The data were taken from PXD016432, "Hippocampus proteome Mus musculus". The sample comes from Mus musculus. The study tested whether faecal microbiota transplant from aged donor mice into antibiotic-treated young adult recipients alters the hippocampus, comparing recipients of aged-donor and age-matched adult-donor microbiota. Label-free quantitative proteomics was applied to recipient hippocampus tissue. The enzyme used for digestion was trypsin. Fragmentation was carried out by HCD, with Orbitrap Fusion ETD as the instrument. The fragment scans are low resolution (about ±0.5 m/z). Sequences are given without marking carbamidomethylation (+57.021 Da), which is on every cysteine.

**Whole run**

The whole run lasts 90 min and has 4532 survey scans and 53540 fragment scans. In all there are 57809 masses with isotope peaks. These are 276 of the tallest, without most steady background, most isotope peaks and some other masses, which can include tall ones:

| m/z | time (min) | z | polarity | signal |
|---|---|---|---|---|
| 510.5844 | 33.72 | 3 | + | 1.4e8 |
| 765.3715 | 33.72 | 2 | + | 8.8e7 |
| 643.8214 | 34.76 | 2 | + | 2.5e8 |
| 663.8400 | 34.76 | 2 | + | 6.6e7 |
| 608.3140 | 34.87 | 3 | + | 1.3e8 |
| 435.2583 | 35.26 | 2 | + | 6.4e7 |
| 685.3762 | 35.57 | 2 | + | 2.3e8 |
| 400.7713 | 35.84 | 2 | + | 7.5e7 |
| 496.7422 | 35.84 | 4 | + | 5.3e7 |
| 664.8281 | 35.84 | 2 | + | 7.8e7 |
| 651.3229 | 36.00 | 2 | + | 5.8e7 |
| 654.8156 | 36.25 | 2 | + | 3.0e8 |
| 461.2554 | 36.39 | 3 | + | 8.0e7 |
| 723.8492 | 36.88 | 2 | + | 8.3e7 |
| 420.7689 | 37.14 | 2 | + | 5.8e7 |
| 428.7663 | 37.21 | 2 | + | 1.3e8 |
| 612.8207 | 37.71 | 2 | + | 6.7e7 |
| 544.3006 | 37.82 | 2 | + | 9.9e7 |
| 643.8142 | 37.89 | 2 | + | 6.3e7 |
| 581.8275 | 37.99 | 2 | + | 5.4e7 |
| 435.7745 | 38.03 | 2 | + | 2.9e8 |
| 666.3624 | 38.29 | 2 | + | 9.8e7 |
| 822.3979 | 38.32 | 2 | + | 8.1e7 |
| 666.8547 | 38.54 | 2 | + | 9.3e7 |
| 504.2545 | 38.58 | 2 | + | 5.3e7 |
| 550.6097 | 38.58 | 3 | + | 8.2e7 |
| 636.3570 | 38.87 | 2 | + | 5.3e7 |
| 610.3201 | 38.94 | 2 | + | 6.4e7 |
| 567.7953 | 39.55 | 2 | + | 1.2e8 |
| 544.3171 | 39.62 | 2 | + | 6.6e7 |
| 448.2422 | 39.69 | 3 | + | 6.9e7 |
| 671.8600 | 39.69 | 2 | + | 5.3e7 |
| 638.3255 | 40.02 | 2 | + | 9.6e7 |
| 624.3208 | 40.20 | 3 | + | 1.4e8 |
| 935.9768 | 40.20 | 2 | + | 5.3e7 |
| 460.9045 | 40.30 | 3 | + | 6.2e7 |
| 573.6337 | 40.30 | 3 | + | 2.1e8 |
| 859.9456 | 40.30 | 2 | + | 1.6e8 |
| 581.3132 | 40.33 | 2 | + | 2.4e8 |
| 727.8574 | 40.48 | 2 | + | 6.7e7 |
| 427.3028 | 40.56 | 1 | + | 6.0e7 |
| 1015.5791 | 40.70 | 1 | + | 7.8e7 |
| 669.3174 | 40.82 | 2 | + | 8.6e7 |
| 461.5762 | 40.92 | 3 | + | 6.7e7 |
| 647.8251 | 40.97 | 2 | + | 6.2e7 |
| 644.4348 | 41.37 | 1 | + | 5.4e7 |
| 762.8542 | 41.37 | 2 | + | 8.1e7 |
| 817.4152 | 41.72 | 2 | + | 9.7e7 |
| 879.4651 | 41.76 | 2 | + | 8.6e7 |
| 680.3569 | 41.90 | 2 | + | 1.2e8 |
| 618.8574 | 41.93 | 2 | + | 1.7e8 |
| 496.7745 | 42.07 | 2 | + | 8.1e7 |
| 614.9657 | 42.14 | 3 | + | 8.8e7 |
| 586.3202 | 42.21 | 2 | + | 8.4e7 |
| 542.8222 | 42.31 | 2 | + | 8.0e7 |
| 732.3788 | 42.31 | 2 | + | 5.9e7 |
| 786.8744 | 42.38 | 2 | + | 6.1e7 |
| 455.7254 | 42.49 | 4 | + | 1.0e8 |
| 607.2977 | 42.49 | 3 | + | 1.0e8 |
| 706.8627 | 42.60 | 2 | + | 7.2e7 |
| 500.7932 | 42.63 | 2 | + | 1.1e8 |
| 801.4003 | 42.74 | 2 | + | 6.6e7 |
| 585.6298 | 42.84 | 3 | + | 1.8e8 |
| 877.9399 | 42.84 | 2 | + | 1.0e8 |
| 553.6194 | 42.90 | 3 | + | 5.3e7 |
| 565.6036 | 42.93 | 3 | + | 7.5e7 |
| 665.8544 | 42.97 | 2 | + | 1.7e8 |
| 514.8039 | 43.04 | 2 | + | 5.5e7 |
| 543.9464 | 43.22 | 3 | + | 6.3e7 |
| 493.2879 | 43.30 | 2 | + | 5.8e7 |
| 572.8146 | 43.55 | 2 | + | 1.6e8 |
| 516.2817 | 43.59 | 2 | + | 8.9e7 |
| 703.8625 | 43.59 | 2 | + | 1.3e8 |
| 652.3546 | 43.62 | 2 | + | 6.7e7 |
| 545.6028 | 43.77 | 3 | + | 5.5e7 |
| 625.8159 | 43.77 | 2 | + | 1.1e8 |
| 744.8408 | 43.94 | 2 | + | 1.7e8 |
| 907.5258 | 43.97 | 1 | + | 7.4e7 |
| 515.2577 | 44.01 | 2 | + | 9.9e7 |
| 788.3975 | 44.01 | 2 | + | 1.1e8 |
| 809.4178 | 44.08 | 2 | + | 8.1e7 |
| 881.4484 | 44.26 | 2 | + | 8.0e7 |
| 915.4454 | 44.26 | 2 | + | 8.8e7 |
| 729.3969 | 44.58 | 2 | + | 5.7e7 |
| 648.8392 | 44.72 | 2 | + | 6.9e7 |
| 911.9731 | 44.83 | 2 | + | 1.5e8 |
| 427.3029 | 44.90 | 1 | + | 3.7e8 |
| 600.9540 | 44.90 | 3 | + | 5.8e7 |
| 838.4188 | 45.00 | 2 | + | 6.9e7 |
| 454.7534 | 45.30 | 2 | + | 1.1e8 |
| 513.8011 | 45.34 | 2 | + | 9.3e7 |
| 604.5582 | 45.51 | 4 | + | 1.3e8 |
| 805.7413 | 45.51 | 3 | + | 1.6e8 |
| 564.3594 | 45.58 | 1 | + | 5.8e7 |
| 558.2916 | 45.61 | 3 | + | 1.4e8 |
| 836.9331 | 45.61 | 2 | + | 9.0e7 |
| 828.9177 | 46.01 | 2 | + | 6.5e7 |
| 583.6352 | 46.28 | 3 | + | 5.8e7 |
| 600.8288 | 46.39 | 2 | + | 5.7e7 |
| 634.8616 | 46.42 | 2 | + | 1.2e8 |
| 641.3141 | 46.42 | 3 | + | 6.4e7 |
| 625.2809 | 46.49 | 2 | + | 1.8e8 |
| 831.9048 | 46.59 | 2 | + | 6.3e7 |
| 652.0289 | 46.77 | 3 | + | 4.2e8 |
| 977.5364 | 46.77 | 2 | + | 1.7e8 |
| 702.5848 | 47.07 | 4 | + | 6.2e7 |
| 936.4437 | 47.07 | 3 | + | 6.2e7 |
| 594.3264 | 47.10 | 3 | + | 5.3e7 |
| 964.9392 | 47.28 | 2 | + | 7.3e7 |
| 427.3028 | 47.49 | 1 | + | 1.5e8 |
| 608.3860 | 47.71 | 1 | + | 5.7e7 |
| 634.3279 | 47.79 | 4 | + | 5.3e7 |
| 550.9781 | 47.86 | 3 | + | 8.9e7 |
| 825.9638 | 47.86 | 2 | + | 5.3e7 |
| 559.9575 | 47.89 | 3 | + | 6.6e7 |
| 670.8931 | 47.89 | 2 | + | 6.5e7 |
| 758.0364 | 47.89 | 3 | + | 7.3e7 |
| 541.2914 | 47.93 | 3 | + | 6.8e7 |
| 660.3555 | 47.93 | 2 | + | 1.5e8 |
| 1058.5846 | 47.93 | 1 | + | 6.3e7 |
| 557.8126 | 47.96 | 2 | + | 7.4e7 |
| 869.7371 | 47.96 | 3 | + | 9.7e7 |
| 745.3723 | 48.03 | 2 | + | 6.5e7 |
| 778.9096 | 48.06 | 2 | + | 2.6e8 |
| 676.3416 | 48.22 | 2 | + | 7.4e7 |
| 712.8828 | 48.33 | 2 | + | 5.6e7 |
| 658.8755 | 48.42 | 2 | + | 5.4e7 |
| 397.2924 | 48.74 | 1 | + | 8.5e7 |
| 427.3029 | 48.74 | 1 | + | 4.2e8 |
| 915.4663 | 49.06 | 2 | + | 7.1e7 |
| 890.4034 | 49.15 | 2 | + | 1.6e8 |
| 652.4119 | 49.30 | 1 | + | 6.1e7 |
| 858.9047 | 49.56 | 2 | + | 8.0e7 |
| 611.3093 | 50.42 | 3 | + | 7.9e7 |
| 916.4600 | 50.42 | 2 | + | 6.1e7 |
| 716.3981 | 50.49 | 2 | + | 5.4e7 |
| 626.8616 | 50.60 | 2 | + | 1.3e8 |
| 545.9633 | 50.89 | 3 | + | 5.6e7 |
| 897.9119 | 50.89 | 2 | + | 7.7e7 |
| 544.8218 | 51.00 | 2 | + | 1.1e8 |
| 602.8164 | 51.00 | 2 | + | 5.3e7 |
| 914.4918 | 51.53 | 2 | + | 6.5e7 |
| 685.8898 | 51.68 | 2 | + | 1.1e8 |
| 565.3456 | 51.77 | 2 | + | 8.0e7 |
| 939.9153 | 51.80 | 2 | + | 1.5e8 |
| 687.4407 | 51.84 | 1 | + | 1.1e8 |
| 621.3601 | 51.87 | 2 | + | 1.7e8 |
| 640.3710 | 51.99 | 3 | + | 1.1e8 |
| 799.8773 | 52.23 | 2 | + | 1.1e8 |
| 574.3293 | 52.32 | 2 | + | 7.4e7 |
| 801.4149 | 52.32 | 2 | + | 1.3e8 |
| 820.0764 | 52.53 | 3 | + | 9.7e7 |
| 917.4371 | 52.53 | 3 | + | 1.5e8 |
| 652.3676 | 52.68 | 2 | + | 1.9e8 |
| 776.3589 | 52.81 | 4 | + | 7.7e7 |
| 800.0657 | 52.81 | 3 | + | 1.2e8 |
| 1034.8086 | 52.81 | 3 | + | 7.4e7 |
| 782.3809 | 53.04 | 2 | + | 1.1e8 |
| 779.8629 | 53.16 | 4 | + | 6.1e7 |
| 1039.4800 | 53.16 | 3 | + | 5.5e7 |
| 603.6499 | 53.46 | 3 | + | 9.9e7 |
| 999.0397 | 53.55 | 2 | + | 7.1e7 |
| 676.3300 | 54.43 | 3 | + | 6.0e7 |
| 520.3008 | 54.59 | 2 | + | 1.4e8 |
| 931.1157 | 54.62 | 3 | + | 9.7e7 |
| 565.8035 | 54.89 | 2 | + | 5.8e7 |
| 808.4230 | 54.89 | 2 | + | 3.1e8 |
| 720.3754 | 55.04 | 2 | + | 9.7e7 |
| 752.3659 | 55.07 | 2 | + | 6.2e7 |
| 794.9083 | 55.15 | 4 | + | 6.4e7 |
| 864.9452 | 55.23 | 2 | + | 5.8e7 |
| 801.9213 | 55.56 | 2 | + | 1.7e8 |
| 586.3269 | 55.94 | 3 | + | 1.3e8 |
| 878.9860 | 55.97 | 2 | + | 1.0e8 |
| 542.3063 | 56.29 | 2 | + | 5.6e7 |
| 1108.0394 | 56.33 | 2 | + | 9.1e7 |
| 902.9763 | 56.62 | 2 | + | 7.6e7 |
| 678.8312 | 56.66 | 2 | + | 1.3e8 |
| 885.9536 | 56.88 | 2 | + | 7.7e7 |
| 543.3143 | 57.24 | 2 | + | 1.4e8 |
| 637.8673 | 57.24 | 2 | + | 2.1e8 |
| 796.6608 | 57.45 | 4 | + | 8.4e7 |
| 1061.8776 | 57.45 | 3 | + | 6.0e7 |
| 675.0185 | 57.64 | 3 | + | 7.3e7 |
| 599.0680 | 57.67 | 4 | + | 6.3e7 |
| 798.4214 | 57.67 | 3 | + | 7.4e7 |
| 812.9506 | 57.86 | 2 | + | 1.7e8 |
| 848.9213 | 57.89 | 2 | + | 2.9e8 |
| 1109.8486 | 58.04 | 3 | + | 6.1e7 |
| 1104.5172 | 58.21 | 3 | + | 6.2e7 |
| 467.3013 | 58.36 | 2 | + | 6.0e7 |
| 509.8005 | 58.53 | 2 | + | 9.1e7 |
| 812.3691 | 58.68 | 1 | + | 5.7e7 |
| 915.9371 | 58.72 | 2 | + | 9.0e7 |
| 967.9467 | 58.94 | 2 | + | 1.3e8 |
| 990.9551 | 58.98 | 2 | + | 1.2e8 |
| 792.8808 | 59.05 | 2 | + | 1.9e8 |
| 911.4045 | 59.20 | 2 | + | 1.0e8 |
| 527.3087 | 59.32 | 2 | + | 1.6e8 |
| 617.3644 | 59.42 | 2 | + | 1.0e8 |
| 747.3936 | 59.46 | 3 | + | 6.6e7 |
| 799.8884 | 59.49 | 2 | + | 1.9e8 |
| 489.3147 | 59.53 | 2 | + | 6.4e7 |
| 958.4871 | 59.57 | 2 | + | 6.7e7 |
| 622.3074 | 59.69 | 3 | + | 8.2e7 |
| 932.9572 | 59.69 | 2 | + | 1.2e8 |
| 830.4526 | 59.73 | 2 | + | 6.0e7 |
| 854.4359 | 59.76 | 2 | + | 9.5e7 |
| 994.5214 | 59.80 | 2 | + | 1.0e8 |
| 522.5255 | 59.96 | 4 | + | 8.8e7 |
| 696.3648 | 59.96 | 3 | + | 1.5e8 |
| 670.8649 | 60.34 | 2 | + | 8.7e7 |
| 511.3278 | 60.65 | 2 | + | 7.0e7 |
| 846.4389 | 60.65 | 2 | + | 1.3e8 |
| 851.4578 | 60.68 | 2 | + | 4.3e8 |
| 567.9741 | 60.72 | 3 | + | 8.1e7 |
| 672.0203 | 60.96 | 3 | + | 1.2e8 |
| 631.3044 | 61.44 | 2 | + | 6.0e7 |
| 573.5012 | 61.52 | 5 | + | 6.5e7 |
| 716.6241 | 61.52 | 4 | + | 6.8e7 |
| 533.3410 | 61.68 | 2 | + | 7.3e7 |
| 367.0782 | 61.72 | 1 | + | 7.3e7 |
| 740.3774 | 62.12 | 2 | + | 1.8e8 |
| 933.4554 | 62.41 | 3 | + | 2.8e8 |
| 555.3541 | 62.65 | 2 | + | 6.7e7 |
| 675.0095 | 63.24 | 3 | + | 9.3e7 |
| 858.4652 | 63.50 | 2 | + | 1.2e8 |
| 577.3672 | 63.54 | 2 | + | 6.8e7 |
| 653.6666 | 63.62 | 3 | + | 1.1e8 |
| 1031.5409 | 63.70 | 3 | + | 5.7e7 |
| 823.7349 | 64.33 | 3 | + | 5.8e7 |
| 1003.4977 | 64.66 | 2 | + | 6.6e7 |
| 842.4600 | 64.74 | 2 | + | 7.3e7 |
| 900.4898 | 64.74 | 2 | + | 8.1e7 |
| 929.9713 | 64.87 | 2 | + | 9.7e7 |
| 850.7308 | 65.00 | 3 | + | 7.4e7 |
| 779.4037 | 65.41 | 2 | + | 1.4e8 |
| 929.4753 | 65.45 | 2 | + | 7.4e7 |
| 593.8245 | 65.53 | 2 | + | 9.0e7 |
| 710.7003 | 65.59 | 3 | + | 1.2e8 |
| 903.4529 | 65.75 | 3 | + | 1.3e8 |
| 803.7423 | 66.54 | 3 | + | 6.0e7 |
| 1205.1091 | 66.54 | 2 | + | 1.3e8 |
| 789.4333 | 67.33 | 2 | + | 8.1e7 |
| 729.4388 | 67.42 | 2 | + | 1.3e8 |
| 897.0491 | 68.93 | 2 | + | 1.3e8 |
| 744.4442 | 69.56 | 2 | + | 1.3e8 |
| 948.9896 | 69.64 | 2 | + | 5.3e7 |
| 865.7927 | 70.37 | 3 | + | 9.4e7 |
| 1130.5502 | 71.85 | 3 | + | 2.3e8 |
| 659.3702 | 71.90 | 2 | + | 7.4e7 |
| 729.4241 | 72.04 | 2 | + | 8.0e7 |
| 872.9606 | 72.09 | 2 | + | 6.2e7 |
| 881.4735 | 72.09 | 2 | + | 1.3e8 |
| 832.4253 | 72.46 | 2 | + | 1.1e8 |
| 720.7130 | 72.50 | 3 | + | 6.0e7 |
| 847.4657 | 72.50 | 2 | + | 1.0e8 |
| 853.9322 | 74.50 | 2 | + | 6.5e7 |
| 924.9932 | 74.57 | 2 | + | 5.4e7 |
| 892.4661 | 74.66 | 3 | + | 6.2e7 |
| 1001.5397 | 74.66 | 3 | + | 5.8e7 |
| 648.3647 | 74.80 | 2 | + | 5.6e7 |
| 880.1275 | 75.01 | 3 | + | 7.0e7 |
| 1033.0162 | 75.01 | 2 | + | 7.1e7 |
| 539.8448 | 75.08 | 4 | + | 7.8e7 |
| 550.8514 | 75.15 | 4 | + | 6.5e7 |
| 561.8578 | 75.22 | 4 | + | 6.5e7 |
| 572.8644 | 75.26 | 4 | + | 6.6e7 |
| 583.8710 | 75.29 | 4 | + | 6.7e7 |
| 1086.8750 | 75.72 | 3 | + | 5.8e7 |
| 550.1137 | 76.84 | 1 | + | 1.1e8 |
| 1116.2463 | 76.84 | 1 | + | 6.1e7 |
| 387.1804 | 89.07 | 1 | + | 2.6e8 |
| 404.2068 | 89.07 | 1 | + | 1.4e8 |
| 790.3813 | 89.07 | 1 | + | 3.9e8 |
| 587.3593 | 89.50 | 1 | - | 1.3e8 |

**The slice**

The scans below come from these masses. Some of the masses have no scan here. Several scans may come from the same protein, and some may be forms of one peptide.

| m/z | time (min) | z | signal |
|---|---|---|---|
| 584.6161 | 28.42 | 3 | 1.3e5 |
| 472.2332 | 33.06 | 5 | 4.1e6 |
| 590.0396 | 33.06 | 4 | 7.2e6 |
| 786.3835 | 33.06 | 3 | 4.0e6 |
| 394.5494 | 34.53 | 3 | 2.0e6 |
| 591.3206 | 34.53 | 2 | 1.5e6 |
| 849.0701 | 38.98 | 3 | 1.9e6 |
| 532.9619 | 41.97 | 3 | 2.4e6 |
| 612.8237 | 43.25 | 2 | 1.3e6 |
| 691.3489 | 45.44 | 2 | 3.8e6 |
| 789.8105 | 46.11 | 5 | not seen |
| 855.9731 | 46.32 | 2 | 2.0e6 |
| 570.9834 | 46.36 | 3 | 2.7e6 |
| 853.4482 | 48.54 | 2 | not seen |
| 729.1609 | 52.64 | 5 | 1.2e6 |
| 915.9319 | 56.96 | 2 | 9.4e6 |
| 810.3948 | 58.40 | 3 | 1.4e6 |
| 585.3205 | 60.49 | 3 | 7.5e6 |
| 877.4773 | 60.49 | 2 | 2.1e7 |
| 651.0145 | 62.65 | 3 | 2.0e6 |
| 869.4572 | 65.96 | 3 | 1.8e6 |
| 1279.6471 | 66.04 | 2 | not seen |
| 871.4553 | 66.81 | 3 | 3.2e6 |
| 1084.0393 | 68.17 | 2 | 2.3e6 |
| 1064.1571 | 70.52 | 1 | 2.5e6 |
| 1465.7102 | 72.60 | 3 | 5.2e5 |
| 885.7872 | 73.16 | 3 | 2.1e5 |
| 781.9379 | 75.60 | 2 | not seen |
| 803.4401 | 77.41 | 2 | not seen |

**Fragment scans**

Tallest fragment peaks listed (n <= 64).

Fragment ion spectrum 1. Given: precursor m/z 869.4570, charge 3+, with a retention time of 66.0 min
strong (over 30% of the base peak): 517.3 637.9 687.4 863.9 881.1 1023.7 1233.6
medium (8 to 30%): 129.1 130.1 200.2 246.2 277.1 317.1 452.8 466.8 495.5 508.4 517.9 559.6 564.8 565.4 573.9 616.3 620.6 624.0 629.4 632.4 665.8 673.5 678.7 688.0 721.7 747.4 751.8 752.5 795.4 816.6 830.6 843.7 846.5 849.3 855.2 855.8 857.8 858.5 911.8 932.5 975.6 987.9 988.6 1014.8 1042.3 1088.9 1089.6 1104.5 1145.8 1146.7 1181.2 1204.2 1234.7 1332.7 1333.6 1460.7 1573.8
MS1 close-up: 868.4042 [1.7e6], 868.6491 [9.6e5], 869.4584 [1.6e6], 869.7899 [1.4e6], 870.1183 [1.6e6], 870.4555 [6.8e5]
Marked peaks: y2 = 246.2; y3 = 317.1; y6 = 632.4; y7 = 747.4; y8 = 846.5; y9 = 975.6; y10 = 1104.5; y11 = 1233.6; y12 = 1332.7; y13 = 1460.7; y14 = 1573.8; y21^2 = 1204.2; b1 = 200.2; b6 = 795.4; b7 = 932.5; b7^2 = 466.8; b8^2 = 517.3; b9^2 = 573.9; b10^2 = 637.9; b11^2 = 687.4; b12^2 = 751.8; b13^2 = 816.6; b14^2 = 881.1; b16^2 = 987.9; b17^2 = 1023.7; b18^2 = 1088.9; b19^2 = 1145.8; b20^2 = 1181.2; y1-H2O = 129.1; p-H2O^3 = 863.9; y11 M+1 = 1234.7; y12 M+1 = 1333.6
Candidates, best first:
  [Carbamyl]-RPIAQWHTLQVEEEVDAMLAVK: very low

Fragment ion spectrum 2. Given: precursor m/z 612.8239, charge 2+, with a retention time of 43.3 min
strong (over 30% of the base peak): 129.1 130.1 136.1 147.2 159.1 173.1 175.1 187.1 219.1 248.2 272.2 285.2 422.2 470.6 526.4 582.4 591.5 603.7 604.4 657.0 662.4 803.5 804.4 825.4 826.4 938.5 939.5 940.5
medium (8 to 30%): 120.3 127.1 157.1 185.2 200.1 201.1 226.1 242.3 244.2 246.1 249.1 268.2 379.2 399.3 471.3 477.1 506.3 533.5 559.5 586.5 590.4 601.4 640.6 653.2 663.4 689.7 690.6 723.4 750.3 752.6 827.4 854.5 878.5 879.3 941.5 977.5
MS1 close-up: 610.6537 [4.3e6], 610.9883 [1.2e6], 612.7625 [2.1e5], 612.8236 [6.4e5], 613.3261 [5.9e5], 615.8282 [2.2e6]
Marked peaks: y1 = 147.2; y2 = 248.2; y5 = 591.5; y7 = 803.5; y8 = 940.5; b1 = 157.1; b2 = 285.2; b3 = 422.2; b7 = 878.5; b8 = 977.5; b2-NH3 = 268.2; a1 = 129.1; p-H2O^2 = 603.7; y7 M+1 = 804.4; y8 M+1 = 941.5
Candidates, best first:
  [Carbamyl]-LQHPDMLVTK: moderate

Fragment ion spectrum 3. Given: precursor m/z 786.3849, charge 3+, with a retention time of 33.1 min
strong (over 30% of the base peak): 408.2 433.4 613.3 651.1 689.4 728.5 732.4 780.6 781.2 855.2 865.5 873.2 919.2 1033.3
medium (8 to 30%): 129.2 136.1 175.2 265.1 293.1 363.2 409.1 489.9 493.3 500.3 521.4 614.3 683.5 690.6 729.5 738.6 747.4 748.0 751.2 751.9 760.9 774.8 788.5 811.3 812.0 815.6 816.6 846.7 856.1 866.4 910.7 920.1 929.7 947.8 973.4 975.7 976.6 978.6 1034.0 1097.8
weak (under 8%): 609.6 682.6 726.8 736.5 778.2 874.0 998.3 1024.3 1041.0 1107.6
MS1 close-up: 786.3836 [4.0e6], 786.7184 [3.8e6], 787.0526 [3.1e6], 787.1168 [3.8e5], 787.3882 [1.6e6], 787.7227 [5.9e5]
Marked peaks: y1 = 175.2; y3 = 363.2; y4 = 500.3; y5 = 613.3; y6 = 728.5; y7 = 865.5; y8 = 978.6; y8^2 = 489.9; y9 = 1107.6; y13^2 = 811.3; y14^2 = 855.2; y15^2 = 919.2; y16^2 = 975.7; y16^3 = 651.1; y17^2 = 1033.3; y17^3 = 689.4; y18^2 = 1097.8; y18^3 = 732.4; b2 = 293.1; b3 = 408.2; b4 = 521.4; b6 = 736.5; b13^2 = 815.6; b14^2 = 873.2; b15^2 = 929.7; b16^2 = 998.3; y10-H2O^2 = 609.6; a2 = 265.1; y12^2 or b12^2 = 747.4; p-H2O^3 = 780.6; imm(Y) = 136.1; b3 M+1 = 409.1; y5 M+1 = 614.3; y6 M+1 = 729.5; y7 M+1 = 866.4
Candidates, best first:
  YEDIKSKEEQELHDIHSTR: very high

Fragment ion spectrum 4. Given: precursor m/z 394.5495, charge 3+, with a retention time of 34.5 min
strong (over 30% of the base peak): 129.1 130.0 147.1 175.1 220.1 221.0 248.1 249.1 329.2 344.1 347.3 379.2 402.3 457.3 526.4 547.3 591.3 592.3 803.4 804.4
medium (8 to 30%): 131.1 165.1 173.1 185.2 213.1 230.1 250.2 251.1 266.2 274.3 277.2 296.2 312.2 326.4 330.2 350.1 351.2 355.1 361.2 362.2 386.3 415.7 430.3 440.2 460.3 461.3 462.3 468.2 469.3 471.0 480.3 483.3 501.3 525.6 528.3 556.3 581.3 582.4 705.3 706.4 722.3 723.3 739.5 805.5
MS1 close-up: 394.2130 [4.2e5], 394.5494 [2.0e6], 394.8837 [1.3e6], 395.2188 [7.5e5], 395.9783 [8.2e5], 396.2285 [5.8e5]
Marked peaks: y1 = 147.1; y2 = 248.1; y3 = 347.3; y4 = 460.3; y6 = 706.4; y7 = 803.4; y7^2 = 402.3; y8^2 = 471.0; b3 = 379.2; b6 = 722.3; b8^2 = 468.2; y1-H2O = 129.1; y2-H2O = 230.1; b3-H2O = 361.2; a3 = 351.2; y5^2 or b5^2 = 296.2; y5 or b5 = 591.3; y7 M+1 = 804.4
Candidates, best first:
  LQHPDMLVTK: very high

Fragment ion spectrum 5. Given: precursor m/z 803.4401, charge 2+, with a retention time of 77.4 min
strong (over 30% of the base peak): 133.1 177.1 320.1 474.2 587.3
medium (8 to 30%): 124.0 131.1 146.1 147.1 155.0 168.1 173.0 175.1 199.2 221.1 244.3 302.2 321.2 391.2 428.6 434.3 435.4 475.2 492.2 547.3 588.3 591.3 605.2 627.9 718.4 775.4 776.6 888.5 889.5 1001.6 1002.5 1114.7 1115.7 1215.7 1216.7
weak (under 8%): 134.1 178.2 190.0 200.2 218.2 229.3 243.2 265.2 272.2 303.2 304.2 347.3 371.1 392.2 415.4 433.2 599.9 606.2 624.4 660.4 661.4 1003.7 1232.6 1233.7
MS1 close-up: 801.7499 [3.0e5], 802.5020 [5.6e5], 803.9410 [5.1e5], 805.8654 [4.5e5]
Marked peaks: y2 = 218.2; y3 = 347.3; y4 = 434.3; y5 = 547.3; y6 = 660.4; y7 = 775.4; y8 = 888.5; y9 = 1001.6; y10 = 1114.7; y11 = 1215.7; b1 = 173.0; b2 = 320.1; b3 = 391.2; b4 = 492.2; b5 = 605.2; b6 = 718.4; b2-H2O = 302.2; b4-H2O = 474.2; b5-H2O = 587.3; b3 M+1 = 392.2; y4 M+1 = 435.4; b4-H2O M+1 = 475.2; b5-H2O M+1 = 588.3
Candidates, best first:
  [Carbamyl]-EFATLIIDILSEAK: high

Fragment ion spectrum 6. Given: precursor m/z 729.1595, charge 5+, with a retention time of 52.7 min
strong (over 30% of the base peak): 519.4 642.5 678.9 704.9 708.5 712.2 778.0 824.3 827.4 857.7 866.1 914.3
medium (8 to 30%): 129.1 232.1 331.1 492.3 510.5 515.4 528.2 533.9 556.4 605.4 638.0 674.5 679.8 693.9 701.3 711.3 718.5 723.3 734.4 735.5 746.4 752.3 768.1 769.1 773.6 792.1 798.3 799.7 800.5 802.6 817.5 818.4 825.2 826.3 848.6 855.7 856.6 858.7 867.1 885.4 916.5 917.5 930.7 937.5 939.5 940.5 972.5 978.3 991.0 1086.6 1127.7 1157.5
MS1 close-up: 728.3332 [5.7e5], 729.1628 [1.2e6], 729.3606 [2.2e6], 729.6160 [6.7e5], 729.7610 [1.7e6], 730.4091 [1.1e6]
Marked peaks: -
Candidates, best first: not identified

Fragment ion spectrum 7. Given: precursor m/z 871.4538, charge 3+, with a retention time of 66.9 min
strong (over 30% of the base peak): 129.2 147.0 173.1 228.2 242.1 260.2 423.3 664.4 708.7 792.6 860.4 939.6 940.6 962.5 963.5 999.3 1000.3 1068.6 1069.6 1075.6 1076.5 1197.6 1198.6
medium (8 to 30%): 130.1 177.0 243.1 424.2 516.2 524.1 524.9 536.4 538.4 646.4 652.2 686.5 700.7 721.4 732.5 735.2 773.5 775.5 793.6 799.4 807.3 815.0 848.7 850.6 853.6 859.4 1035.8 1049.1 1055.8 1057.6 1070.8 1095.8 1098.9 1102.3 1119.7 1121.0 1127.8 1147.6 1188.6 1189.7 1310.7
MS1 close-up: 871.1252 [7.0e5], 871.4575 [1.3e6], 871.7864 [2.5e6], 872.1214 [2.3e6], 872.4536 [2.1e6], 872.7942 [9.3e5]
Marked peaks: y1 = 147.0; y2 = 260.2; y3 = 423.3; y4 = 536.4; y5 = 664.4; y6 = 792.6; y7 = 939.6; y8 = 1068.6; y9 = 1197.6; y10 = 1310.7; b6 = 721.4; b9 = 962.5; b10 = 1075.6; b10^2 = 538.4; b11 = 1188.6; b12^2 = 652.2; b13^2 = 708.7; b19^2 = 1095.8; y1-H2O = 129.2; y2-H2O = 242.1; y5-H2O = 646.4; y6-NH3 = 775.5; b10-H2O = 1057.6; y3 M+1 = 424.2; y6 M+1 = 793.6; y7 M+1 = 940.6; y8 M+1 = 1069.6; b10 M+1 = 1076.5; y9 M+1 = 1198.6
Candidates, best first:
  GFLKDCPSGILNLEEFQQLYIK: very high

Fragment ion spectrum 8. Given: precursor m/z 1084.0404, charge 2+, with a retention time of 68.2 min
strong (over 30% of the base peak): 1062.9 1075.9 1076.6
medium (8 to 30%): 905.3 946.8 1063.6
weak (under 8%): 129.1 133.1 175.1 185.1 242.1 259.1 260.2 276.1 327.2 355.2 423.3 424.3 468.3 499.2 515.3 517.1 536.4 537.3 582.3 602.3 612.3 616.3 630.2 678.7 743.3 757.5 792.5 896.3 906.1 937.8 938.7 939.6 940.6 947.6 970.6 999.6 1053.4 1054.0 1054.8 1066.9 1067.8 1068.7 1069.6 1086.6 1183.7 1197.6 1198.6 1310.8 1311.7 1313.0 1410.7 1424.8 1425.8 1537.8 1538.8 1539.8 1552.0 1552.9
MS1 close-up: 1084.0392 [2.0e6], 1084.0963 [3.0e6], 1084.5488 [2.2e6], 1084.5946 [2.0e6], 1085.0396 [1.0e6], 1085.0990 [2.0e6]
Compared with scan 7, the neutral mass is about 445.27 Da lighter. The peaks in common include scan 7's y2, y3, y4, y6, y7, y8, y9 and y10. Shifted by that mass: scan 7's b6 to 276.1 (b2 here), b9 to 517.1 (b5 here), b10 to 630.2 (b6 here), b11 to 743.3 (b7 here).
Marked peaks: y2 = 260.2; y3 = 423.3; y4 = 536.4; y6 = 792.5; y7 = 939.6; y8 = 1068.7; y9 = 1197.6; y10 = 1310.8; y11 = 1424.8; y12 = 1537.8; y16^2 = 946.8; b2 = 276.1; b5 = 517.1; b6 = 630.2; b7 = 743.3; b9 = 970.6; y1-H2O = 129.1; b2-NH3 = 259.1; b3-H2O = 355.2; b5-H2O = 499.2; b6-H2O = 612.3; a6 = 602.3; p-NH3^2 = 1075.9; y8 M+1 = 1069.6
Candidates, best first:
  DCPSGILNLEEFQQLYIK: very high

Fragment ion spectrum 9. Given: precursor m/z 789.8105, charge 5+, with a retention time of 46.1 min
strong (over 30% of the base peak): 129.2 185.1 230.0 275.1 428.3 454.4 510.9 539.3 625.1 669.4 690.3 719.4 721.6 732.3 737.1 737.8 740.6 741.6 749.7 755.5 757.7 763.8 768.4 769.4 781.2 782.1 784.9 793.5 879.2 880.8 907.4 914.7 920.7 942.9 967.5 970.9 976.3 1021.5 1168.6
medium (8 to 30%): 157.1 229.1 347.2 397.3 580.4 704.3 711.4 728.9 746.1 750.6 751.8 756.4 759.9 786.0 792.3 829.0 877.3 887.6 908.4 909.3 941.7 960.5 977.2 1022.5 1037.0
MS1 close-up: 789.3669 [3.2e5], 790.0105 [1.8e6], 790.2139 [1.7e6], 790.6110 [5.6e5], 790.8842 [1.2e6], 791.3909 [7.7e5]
Marked peaks: y4 = 428.3; y6 = 669.4; y7 = 740.6; y9 = 967.5; y17^2 = 877.3; y24^3 = 880.8; b2 = 275.1; b5 = 580.4; b7^2 = 397.3; b8 = 907.4; b8^2 = 454.4; b9^2 = 510.9; b7 or b21^3 = 793.5; y20-NH3^2 or y20-H2O^2 = 1037.0; y7 M+1 = 741.6
Candidates, best first:
  HHAAYVNNLNATEEKYHEALAKGDVTTQVALQPALK: high

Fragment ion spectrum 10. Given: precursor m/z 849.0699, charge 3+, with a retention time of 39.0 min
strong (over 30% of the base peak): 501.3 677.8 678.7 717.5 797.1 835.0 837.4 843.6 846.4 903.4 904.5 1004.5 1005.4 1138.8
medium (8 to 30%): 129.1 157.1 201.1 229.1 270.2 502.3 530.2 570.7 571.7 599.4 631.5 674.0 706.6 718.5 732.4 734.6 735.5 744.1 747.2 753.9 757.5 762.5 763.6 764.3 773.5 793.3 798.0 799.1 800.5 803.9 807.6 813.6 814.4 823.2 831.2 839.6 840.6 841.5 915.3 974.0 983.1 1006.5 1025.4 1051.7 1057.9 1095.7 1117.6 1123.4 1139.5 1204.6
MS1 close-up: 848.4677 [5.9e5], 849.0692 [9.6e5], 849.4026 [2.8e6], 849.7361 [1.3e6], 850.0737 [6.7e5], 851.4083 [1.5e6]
Marked peaks: y4 = 501.3; y6 = 717.5; y7 = 846.4; y8 = 903.4; y9 = 1004.5; y10 = 1117.6; y11 = 1204.6; y18^2 = 983.1; y19^2 = 1051.7; y21^2 = 1138.8; y22^3 = 797.1; b1 = 157.1; b2 = 270.2; b9 = 1025.4; b10^2 = 570.7; b14-H2O^2 = 762.5; a1 = 129.1; y4 M+1 = 502.3; y6 M+1 = 718.5; y8 M+1 = 904.5; y9 M+1 = 1005.4
Candidates, best first:
  [Carbamyl]-IISSHGCKVDNSSLTGESEPQTR: moderate

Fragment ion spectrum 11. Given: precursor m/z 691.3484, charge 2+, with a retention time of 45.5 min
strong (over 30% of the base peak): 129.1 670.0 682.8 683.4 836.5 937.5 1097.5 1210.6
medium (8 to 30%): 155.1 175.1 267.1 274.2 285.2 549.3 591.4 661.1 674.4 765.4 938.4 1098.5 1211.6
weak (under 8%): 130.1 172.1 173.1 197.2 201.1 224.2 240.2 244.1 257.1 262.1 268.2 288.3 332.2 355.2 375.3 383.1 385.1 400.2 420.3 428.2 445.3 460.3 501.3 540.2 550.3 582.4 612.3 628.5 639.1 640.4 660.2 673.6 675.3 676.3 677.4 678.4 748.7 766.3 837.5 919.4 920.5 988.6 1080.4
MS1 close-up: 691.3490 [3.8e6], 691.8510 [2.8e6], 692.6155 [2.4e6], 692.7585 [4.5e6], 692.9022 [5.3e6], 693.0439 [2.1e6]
Marked peaks: y1 = 175.1; y2 = 288.3; y4 = 549.3; y5 = 678.4; y6 = 765.4; y7 = 836.5; y8 = 937.5; y9 = 1097.5; y10 = 1210.6; b1 = 172.1; b2 = 285.2; b3 = 445.3; y9-NH3 = 1080.4; b2-H2O = 267.1; b3-NH3 = 428.2; a2 = 257.1; a6 = 676.3; p-H2O^2 = 682.8; y4 M+1 = 550.3; y6 M+1 = 766.3; y7 M+1 = 837.5; y8 M+1 = 938.4; y9 M+1 = 1098.5; y10 M+1 = 1211.6
Candidates, best first:
  [Carbamyl]-KICTASENFLR: moderate
  K[Carbamyl]ICTASENFLR: very low

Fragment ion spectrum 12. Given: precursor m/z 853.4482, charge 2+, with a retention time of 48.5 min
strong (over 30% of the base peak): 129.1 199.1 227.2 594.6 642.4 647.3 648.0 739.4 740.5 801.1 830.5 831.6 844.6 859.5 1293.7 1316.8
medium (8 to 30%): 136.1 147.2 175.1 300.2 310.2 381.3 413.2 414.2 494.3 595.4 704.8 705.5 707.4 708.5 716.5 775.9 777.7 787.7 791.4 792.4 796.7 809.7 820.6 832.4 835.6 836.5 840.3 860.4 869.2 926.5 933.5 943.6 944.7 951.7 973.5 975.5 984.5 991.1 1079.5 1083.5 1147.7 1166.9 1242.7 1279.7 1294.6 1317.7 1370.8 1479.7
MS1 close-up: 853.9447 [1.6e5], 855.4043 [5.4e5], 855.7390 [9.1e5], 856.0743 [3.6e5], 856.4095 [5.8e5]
Marked peaks: y1 = 147.2; y2 = 310.2; y3 = 381.3; y7 = 840.3; y9 = 1083.5; y11 = 1293.7; y11^2 = 647.3; y12^2 = 704.8; y13 = 1479.7; y13^2 = 740.5; b2 = 227.2; b4 = 413.2; y1-H2O = 129.1; a2 = 199.1; p-H2O^2 = 844.6; imm(Y) = 136.1; y11 M+1 = 1294.6
Candidates, best first:
  ILADPLDQMKAEAYK: very high

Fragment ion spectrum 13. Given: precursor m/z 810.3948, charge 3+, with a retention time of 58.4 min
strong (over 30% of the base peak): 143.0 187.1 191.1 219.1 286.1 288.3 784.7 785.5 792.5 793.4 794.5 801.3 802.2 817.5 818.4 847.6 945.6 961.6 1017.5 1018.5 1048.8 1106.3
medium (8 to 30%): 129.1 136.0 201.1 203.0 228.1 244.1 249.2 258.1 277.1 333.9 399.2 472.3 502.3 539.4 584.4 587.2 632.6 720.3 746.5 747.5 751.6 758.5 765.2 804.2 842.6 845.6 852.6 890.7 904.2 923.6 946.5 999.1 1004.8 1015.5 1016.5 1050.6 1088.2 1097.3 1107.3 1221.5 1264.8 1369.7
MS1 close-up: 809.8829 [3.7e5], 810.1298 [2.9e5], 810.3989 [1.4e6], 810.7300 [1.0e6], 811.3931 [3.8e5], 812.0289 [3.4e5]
Marked peaks: y6 = 793.4; y8 = 1050.6; y10 = 1264.8; y13^2 = 746.5; y14^2 = 804.2; y15^2 = 847.6; y16^2 = 904.2; y17^2 = 961.6; y18^2 = 1004.8; y19^2 = 1048.8; y20^2 = 1106.3; b2 = 219.1; b3 = 333.9; y1-H2O = 129.1; y2-NH3 = 258.1; y20-H2O^2 = 1097.3; b2-H2O = 201.1; a2 = 191.1; imm(Y) = 136.0
Candidates, best first:
  SMDSSDLSDGAVTLQEYLELKK: very high

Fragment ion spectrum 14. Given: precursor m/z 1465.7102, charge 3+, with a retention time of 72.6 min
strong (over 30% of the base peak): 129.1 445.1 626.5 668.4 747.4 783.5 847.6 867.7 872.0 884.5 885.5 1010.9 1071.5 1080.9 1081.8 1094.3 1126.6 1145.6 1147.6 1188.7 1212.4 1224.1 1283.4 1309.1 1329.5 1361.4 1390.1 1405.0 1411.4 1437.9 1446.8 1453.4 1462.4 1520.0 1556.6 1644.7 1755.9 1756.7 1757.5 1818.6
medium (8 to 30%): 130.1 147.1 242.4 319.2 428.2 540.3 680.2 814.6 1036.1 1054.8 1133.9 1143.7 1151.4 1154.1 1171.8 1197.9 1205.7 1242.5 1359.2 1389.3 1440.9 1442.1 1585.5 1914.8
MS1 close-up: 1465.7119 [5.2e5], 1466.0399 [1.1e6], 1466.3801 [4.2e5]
Marked peaks: y8 = 1145.6; y10^2 = 680.2; y18^2 = 1212.4; b6 = 668.4; b7 = 783.5; b8 = 884.5; b30^3 = 1126.6; a4 = 428.2; b12 or y9-H2O = 1242.5; b17 or y29^2 = 1755.9
Candidates, best first:
  LKLTIVDTPGFGDAVNNSECWKPITDYVDQQFEQYFR picked at isotope +1: low
  LKLTIVDTPGFGDAVNN[Deamidated]SECWKPITDYVDQQFEQYFR: very low
  LKLTIVDTPGFGDAVN[Deamidated]NSECWKPITDYVDQQFEQYFR: very low

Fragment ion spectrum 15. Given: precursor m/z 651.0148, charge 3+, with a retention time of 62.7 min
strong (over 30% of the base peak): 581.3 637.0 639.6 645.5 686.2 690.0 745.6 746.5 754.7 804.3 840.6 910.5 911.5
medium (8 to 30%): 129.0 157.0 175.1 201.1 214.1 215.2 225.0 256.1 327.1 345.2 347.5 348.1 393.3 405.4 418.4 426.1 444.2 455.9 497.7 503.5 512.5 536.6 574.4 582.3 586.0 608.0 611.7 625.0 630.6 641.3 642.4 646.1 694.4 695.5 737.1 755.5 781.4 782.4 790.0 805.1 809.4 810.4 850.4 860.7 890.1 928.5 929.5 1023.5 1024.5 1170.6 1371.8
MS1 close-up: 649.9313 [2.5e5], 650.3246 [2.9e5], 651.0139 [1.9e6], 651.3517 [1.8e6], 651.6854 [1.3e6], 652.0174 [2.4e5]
Marked peaks: y1 = 175.1; y3 = 418.4; y5 = 694.4; y6 = 809.4; y6^2 = 405.4; y7 = 910.5; y8 = 1023.5; y9 = 1170.6; y9^2 = 586.0; y10^2 = 642.4; y12^2 = 754.7; y13^2 = 804.3; y13^3 = 536.6; y14^2 = 860.7; y15^3 = 608.0; b3 = 345.2; b4 = 444.2; b7 = 781.4; b8 = 928.5; y12-H2O^2 = 745.6; b2-H2O = 214.1; b3-H2O = 327.1; y7^2 or b8-H2O^2 = 455.9; y12^3 or y8-H2O^2 = 503.5; y8^2 or b9-H2O^2 = 512.5; y4 or b5 = 581.3; y11^2 or b12^2 = 686.2; y5 M+1 = 695.5; b7 M+1 = 782.4; y6 M+1 = 810.4; y8 M+1 = 1024.5
Candidates, best first:
  [Carbamyl]-STLVHSLFLTDLYKDR: moderate

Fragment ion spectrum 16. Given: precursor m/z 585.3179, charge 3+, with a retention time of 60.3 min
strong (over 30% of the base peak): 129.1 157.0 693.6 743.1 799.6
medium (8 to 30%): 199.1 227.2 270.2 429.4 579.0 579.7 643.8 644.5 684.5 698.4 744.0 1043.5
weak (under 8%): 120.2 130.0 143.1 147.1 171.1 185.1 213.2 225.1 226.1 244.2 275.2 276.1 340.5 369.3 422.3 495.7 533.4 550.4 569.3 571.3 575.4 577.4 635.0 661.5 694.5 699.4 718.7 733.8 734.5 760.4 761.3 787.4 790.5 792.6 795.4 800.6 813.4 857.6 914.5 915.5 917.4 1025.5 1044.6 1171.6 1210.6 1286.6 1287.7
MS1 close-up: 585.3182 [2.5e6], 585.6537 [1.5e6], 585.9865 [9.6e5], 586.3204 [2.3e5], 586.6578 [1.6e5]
Marked peaks: y1 = 147.1; y2 = 275.2; y3 = 422.3; y4 = 569.3; y5 = 698.4; y6 = 813.4; y7 = 914.5; y8 = 1043.5; y9 = 1171.6; y10 = 1286.6; y10^2 = 643.8; y11^2 = 693.6; y12^2 = 743.1; y13^2 = 799.6; b1 = 157.0; b2 = 270.2; b3 = 369.3; y8-H2O = 1025.5; y11-H2O^2 = 684.5; a1 or y1-H2O = 129.1; p-H2O^3 = 579.7; imm(F) = 120.2; y5 M+1 = 699.4; y7 M+1 = 915.5; y8 M+1 = 1044.6; y10 M+1 = 1287.7
Candidates, best first:
  [Carbamyl]-LLVVDKETDEFFKK: high

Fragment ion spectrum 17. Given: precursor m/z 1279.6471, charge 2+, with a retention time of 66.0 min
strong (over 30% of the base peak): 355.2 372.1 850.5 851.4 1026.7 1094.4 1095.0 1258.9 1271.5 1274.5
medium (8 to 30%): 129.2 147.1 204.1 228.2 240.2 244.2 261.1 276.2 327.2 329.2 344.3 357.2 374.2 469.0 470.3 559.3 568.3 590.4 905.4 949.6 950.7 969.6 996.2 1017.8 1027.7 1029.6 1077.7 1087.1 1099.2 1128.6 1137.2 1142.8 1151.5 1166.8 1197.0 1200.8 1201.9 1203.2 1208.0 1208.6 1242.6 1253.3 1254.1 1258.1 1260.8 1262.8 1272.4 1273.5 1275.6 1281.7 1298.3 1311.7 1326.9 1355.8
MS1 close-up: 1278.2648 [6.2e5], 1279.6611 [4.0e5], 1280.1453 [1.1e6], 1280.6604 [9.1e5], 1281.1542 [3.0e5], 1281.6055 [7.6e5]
Marked peaks: y1 = 147.1; y2 = 204.1; y3 = 261.1; y4 = 374.2; y6 = 590.4; y8 = 850.5; y9 = 949.6; y10 = 1077.7; y17^2 = 996.2; y19^2 = 1094.4; b3 = 372.1; b4 = 469.0; b5 = 568.3; y1-H2O = 129.2; y3-NH3 = 244.2; y4-NH3 = 357.2; b2-H2O = 240.2; b3-NH3 = 355.2; a3 = 344.3; p-NH3^2 = 1271.5; y8 M+1 = 851.4
Candidates, best first:
  [Carbamyl]-TLNPVFNEQFTFKVPYSELGGK: high

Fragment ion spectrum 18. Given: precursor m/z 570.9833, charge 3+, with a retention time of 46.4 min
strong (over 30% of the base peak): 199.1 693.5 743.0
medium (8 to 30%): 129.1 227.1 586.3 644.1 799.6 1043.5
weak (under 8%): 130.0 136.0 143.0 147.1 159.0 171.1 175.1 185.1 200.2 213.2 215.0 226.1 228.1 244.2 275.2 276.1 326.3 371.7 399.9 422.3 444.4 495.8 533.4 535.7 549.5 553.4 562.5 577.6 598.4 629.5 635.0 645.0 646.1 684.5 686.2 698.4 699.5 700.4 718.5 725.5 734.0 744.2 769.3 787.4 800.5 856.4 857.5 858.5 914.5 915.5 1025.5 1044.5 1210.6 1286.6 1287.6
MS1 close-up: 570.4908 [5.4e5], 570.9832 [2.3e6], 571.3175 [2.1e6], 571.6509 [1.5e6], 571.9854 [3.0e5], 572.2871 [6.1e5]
Compared with scan 16, the neutral mass is about 43.00 Da lighter. The peaks in common include scan 16's y5, y7, y8, y10, y10^2, y11^2, y12^2 and y13^2. Moved by the same mass: that scan's b2 to 227.1, b3 to 326.3.
Marked peaks: y1 = 147.1; y2 = 275.2; y3 = 422.3; y5 = 698.4; y7 = 914.5; y8 = 1043.5; y9^2 = 586.3; y10 = 1286.6; y10^2 = 644.1; y11^2 = 693.5; y12^2 = 743.0; y13^2 = 799.6; b2 = 227.1; b3 = 326.3; y1-H2O = 129.1; y8-H2O = 1025.5; a2 = 199.1; y7 M+1 = 915.5; y8 M+1 = 1044.5; y10 M+1 = 1287.6
Candidates, best first:
  LLVVDKETDEFFKK: very high

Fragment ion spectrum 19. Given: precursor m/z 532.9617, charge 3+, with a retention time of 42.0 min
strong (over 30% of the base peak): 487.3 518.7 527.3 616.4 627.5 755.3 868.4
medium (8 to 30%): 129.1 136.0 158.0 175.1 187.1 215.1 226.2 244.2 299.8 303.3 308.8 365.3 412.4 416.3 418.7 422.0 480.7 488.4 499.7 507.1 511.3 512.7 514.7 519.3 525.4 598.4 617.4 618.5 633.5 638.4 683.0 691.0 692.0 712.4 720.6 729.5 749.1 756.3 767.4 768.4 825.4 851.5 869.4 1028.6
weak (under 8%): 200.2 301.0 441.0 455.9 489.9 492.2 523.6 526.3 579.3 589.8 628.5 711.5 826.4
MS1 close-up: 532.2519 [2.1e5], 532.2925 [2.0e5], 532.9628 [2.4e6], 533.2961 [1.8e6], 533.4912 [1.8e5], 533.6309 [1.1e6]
Marked peaks: y1 = 175.1; y2 = 303.3; y3 = 416.3; y4 = 487.3; y4^2 = 244.2; y5 = 616.4; y5^2 = 308.8; y6 = 729.5; y6^2 = 365.3; y7^2 = 422.0; y9 = 1028.6; y9^2 = 514.7; y10^2 = 579.3; y11^2 = 627.5; y13^2 = 720.6; y14^2 = 749.1; b2 = 158.0; b3 = 215.1; b8 = 755.3; b9 = 868.4; y5-H2O = 598.4; y12-H2O^2 = 683.0; a3 = 187.1; p-H2O^3 = 527.3; y4 M+1 = 488.4; y5 M+1 = 617.4; b8 M+1 = 756.3; b9 M+1 = 869.4
Candidates, best first:
  [Carbamyl]-GGGEPKGELLEAIKR: high

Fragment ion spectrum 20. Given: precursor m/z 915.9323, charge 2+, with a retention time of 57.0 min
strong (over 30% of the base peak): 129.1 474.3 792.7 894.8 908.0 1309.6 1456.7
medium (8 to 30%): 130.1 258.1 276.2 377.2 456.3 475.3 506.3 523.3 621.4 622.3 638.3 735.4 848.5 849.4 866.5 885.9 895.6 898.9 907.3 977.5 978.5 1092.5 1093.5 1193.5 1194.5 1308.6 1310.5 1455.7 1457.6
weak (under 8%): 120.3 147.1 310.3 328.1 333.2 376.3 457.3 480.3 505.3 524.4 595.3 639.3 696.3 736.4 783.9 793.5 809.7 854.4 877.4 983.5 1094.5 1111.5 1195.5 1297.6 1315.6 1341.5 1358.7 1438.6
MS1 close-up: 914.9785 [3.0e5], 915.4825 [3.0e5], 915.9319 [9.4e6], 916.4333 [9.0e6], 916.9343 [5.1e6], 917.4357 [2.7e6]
Marked peaks: y1 = 147.1; y2 = 276.2; y3 = 377.2; y4 = 474.3; y5 = 621.4; y6 = 735.4; y7 = 848.5; y8 = 977.5; y9 = 1092.5; y11 = 1308.6; y12 = 1455.7; y13^2 = 792.7; b3 = 376.3; b4 = 523.3; b5 = 638.3; b7 = 854.4; b8 = 983.5; y1-H2O = 129.1; y2-H2O = 258.1; y4-H2O = 456.3; y8-H2O^2 = 480.3; y12-NH3 = 1438.6; b4-H2O = 505.3; b4-NH3 = 506.3; y10 or b10-NH3 = 1193.5; p-H2O^2 = 907.3; imm(F) = 120.3; y4 M+1 = 475.3; y5 M+1 = 622.3; b5 M+1 = 639.3; y6 M+1 = 736.4
Candidates, best first:
  [Carbamyl]-GFKFDTDELNFPTEK: moderate

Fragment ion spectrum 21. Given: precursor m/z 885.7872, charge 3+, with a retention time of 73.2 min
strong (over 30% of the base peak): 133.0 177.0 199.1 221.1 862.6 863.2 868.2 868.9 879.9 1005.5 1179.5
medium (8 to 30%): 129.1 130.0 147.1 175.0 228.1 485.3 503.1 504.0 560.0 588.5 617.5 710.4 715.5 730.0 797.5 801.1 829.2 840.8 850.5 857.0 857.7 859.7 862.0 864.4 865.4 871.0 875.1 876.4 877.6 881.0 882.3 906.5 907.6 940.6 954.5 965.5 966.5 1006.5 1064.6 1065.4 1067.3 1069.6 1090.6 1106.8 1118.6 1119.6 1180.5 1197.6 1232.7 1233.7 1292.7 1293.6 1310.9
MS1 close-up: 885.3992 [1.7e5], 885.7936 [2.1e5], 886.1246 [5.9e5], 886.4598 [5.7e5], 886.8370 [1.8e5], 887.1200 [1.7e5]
Marked peaks: y1 = 147.1; y9 = 1197.6; y10 = 1310.9; b9 = 1005.5; b9^2 = 503.1; b10 = 1118.6; b10^2 = 560.0; b13^2 = 730.0; y1-H2O = 129.1; y10-H2O = 1292.7; a10 = 1090.6; p-H2O^3 = 879.9; b9 M+1 = 1006.5; y10-H2O M+1 = 1293.6
Candidates, best first:
  [Carbamyl]-GFLKDCPSGILNLEEFQQLYIK: very low

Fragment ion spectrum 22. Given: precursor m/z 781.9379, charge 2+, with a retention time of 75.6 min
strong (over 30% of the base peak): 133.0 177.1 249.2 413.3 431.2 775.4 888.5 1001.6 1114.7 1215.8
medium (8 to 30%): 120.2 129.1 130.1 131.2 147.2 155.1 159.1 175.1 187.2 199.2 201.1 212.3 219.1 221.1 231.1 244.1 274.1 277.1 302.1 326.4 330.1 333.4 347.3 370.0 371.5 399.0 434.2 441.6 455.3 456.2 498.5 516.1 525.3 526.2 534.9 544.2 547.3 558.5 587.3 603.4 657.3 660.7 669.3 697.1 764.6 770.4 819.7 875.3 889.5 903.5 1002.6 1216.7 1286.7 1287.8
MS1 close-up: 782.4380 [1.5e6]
Compared with scan 5, the neutral mass is about 43.00 Da lighter. The peaks in common include that scan's y3, y4, y5, y7, y8, y9, y10 and y11. Shifted by that mass: that scan's b2 to 277.1.
Marked peaks: y1 = 147.2; y3 = 347.3; y4 = 434.2; y5 = 547.3; y7 = 775.4; y8 = 888.5; y9 = 1001.6; y10 = 1114.7; y11 = 1215.8; y12 = 1286.7; b2 = 277.1; b8 = 903.5; y1-H2O = 129.1; y2-NH3 = 201.1; b4-H2O = 431.2; b5-H2O = 544.2; b6-H2O = 657.3; b7-H2O = 770.4; a2 = 249.2; imm(F) = 120.2; y8 M+1 = 889.5; y9 M+1 = 1002.6; y12 M+1 = 1287.8
Candidates, best first:
  EFATLIIDILSEAK: very high

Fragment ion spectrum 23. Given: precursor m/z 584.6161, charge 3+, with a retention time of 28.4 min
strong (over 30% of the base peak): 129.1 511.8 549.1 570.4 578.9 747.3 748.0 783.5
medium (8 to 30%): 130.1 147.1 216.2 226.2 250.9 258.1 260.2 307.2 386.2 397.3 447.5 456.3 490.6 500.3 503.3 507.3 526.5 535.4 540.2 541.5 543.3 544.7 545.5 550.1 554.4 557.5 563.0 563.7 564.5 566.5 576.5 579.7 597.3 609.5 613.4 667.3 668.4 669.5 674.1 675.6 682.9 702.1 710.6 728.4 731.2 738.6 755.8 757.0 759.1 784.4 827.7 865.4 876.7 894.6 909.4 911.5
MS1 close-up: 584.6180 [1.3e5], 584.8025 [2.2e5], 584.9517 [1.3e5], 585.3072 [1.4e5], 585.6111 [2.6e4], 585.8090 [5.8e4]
Compared with scan 3, the neutral mass is about 605.31 Da lighter. The peaks in common include scan 3's y4, y5, y6 and y7. Moved by the same mass, divided by the ion's charge: scan 3's b14^2 to 570.4 (b9^2 here).
Marked peaks: y4 = 500.3; y5 = 613.4; y6 = 728.4; y7 = 865.4; y9^2 = 554.4; y11^2 = 682.9; y12^2 = 747.3; b9^2 = 570.4; p-H2O^3 = 578.9
Candidates, best first:
  [Carbamyl]-SKEEQELHDIHSTR: moderate
  SK[Carbamyl]EEQELHDIHSTR: very low

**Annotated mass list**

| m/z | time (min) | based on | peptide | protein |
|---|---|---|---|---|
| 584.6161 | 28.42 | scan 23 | [Carbamyl]-SKEEQELHDIHSTR (uncertain) | Gpm6a, if the peptide is right |
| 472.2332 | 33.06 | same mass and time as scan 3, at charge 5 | YEDIKSKEEQELHDIHSTR | Gpm6a |
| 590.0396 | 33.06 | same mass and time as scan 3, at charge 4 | YEDIKSKEEQELHDIHSTR | Gpm6a |
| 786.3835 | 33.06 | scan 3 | YEDIKSKEEQELHDIHSTR | Gpm6a |
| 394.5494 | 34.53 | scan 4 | LQHPDMLVTK | Epb41l1 |
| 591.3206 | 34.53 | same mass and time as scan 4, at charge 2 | LQHPDMLVTK | Epb41l1 |
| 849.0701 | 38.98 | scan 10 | [Carbamyl]-IISSHGCKVDNSSLTGESEPQTR (uncertain) | Atp1a2, if the peptide is right |
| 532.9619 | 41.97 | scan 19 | [Carbamyl]-GGGEPKGELLEAIKR | Sod2 |
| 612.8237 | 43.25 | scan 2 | [Carbamyl]-LQHPDMLVTK (uncertain) | Epb41l1, if the peptide is right |
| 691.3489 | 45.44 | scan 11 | [Carbamyl]-KICTASENFLR (site uncertain) | Gpm6a |
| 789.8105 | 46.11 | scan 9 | HHAAYVNNLNATEEKYHEALAKGDVTTQVALQPALK | Sod2 |
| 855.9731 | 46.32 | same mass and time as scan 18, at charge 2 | LLVVDKETDEFFKK | Nherf1 |
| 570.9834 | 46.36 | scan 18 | LLVVDKETDEFFKK | Nherf1 |
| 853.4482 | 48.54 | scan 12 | ILADPLDQMKAEAYK | Rtn1 |
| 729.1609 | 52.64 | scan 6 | no label | - |
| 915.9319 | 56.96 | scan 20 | [Carbamyl]-GFKFDTDELNFPTEK (uncertain) | Atp1a2, if the peptide is right |
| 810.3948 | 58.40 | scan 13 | SMDSSDLSDGAVTLQEYLELKK | Git1 |
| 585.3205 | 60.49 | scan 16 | [Carbamyl]-LLVVDKETDEFFKK | Nherf1 |
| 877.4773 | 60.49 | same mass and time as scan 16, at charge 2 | [Carbamyl]-LLVVDKETDEFFKK | Nherf1 |
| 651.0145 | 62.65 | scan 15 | [Carbamyl]-STLVHSLFLTDLYKDR (uncertain) | Septin5, if the peptide is right |
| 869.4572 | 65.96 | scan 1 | [Carbamyl]-RPIAQWHTLQVEEEVDAMLAVK (only a guess) | Syt1, if the peptide is right |
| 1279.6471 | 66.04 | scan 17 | [Carbamyl]-TLNPVFNEQFTFKVPYSELGGK | Syt1 |
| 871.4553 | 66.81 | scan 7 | GFLKDCPSGILNLEEFQQLYIK | Hpcal4 |
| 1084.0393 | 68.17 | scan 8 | DCPSGILNLEEFQQLYIK | Hpcal4 |
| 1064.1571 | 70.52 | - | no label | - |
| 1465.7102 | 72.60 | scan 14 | LKLTIVDTPGFGDAVNNSECWKPITDYVDQQFEQYFR picked at isotope +1 (only a guess) | Septin5, if the peptide is right |
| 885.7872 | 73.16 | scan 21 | [Carbamyl]-GFLKDCPSGILNLEEFQQLYIK (only a guess) | Hpcal4, if the peptide is right |
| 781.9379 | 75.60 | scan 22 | EFATLIIDILSEAK | Git1 |
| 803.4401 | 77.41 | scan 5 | [Carbamyl]-EFATLIIDILSEAK | Git1 |

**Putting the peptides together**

- Scans 3 and 11: 2 peptides of Neuronal membrane glycoprotein M6-a (Gpm6a, P35802). These scans cover residues 190-200 and 251-269 of its 278 residues. Scan 23 may belong here too.
- Scans 5, 13 and 22: 2 peptides of ARF GTPase-activating protein GIT1 (Git1, Q68FF6). These scans cover residues 348-361 and 419-440 of its 770 residues.
- Scans 7 and 8: 2 peptides of Hippocalcin-like protein 4 (Hpcal4, Q8BGZ1). These scans cover residues 33-54 of its 191 residues. Scan 21 may belong here too.
- Scans 9 and 19: 2 peptides of Superoxide dismutase [Mn], mitochondrial (Sod2, P09671). These scans cover residues 54-89 and 109-123 of its 222 residues.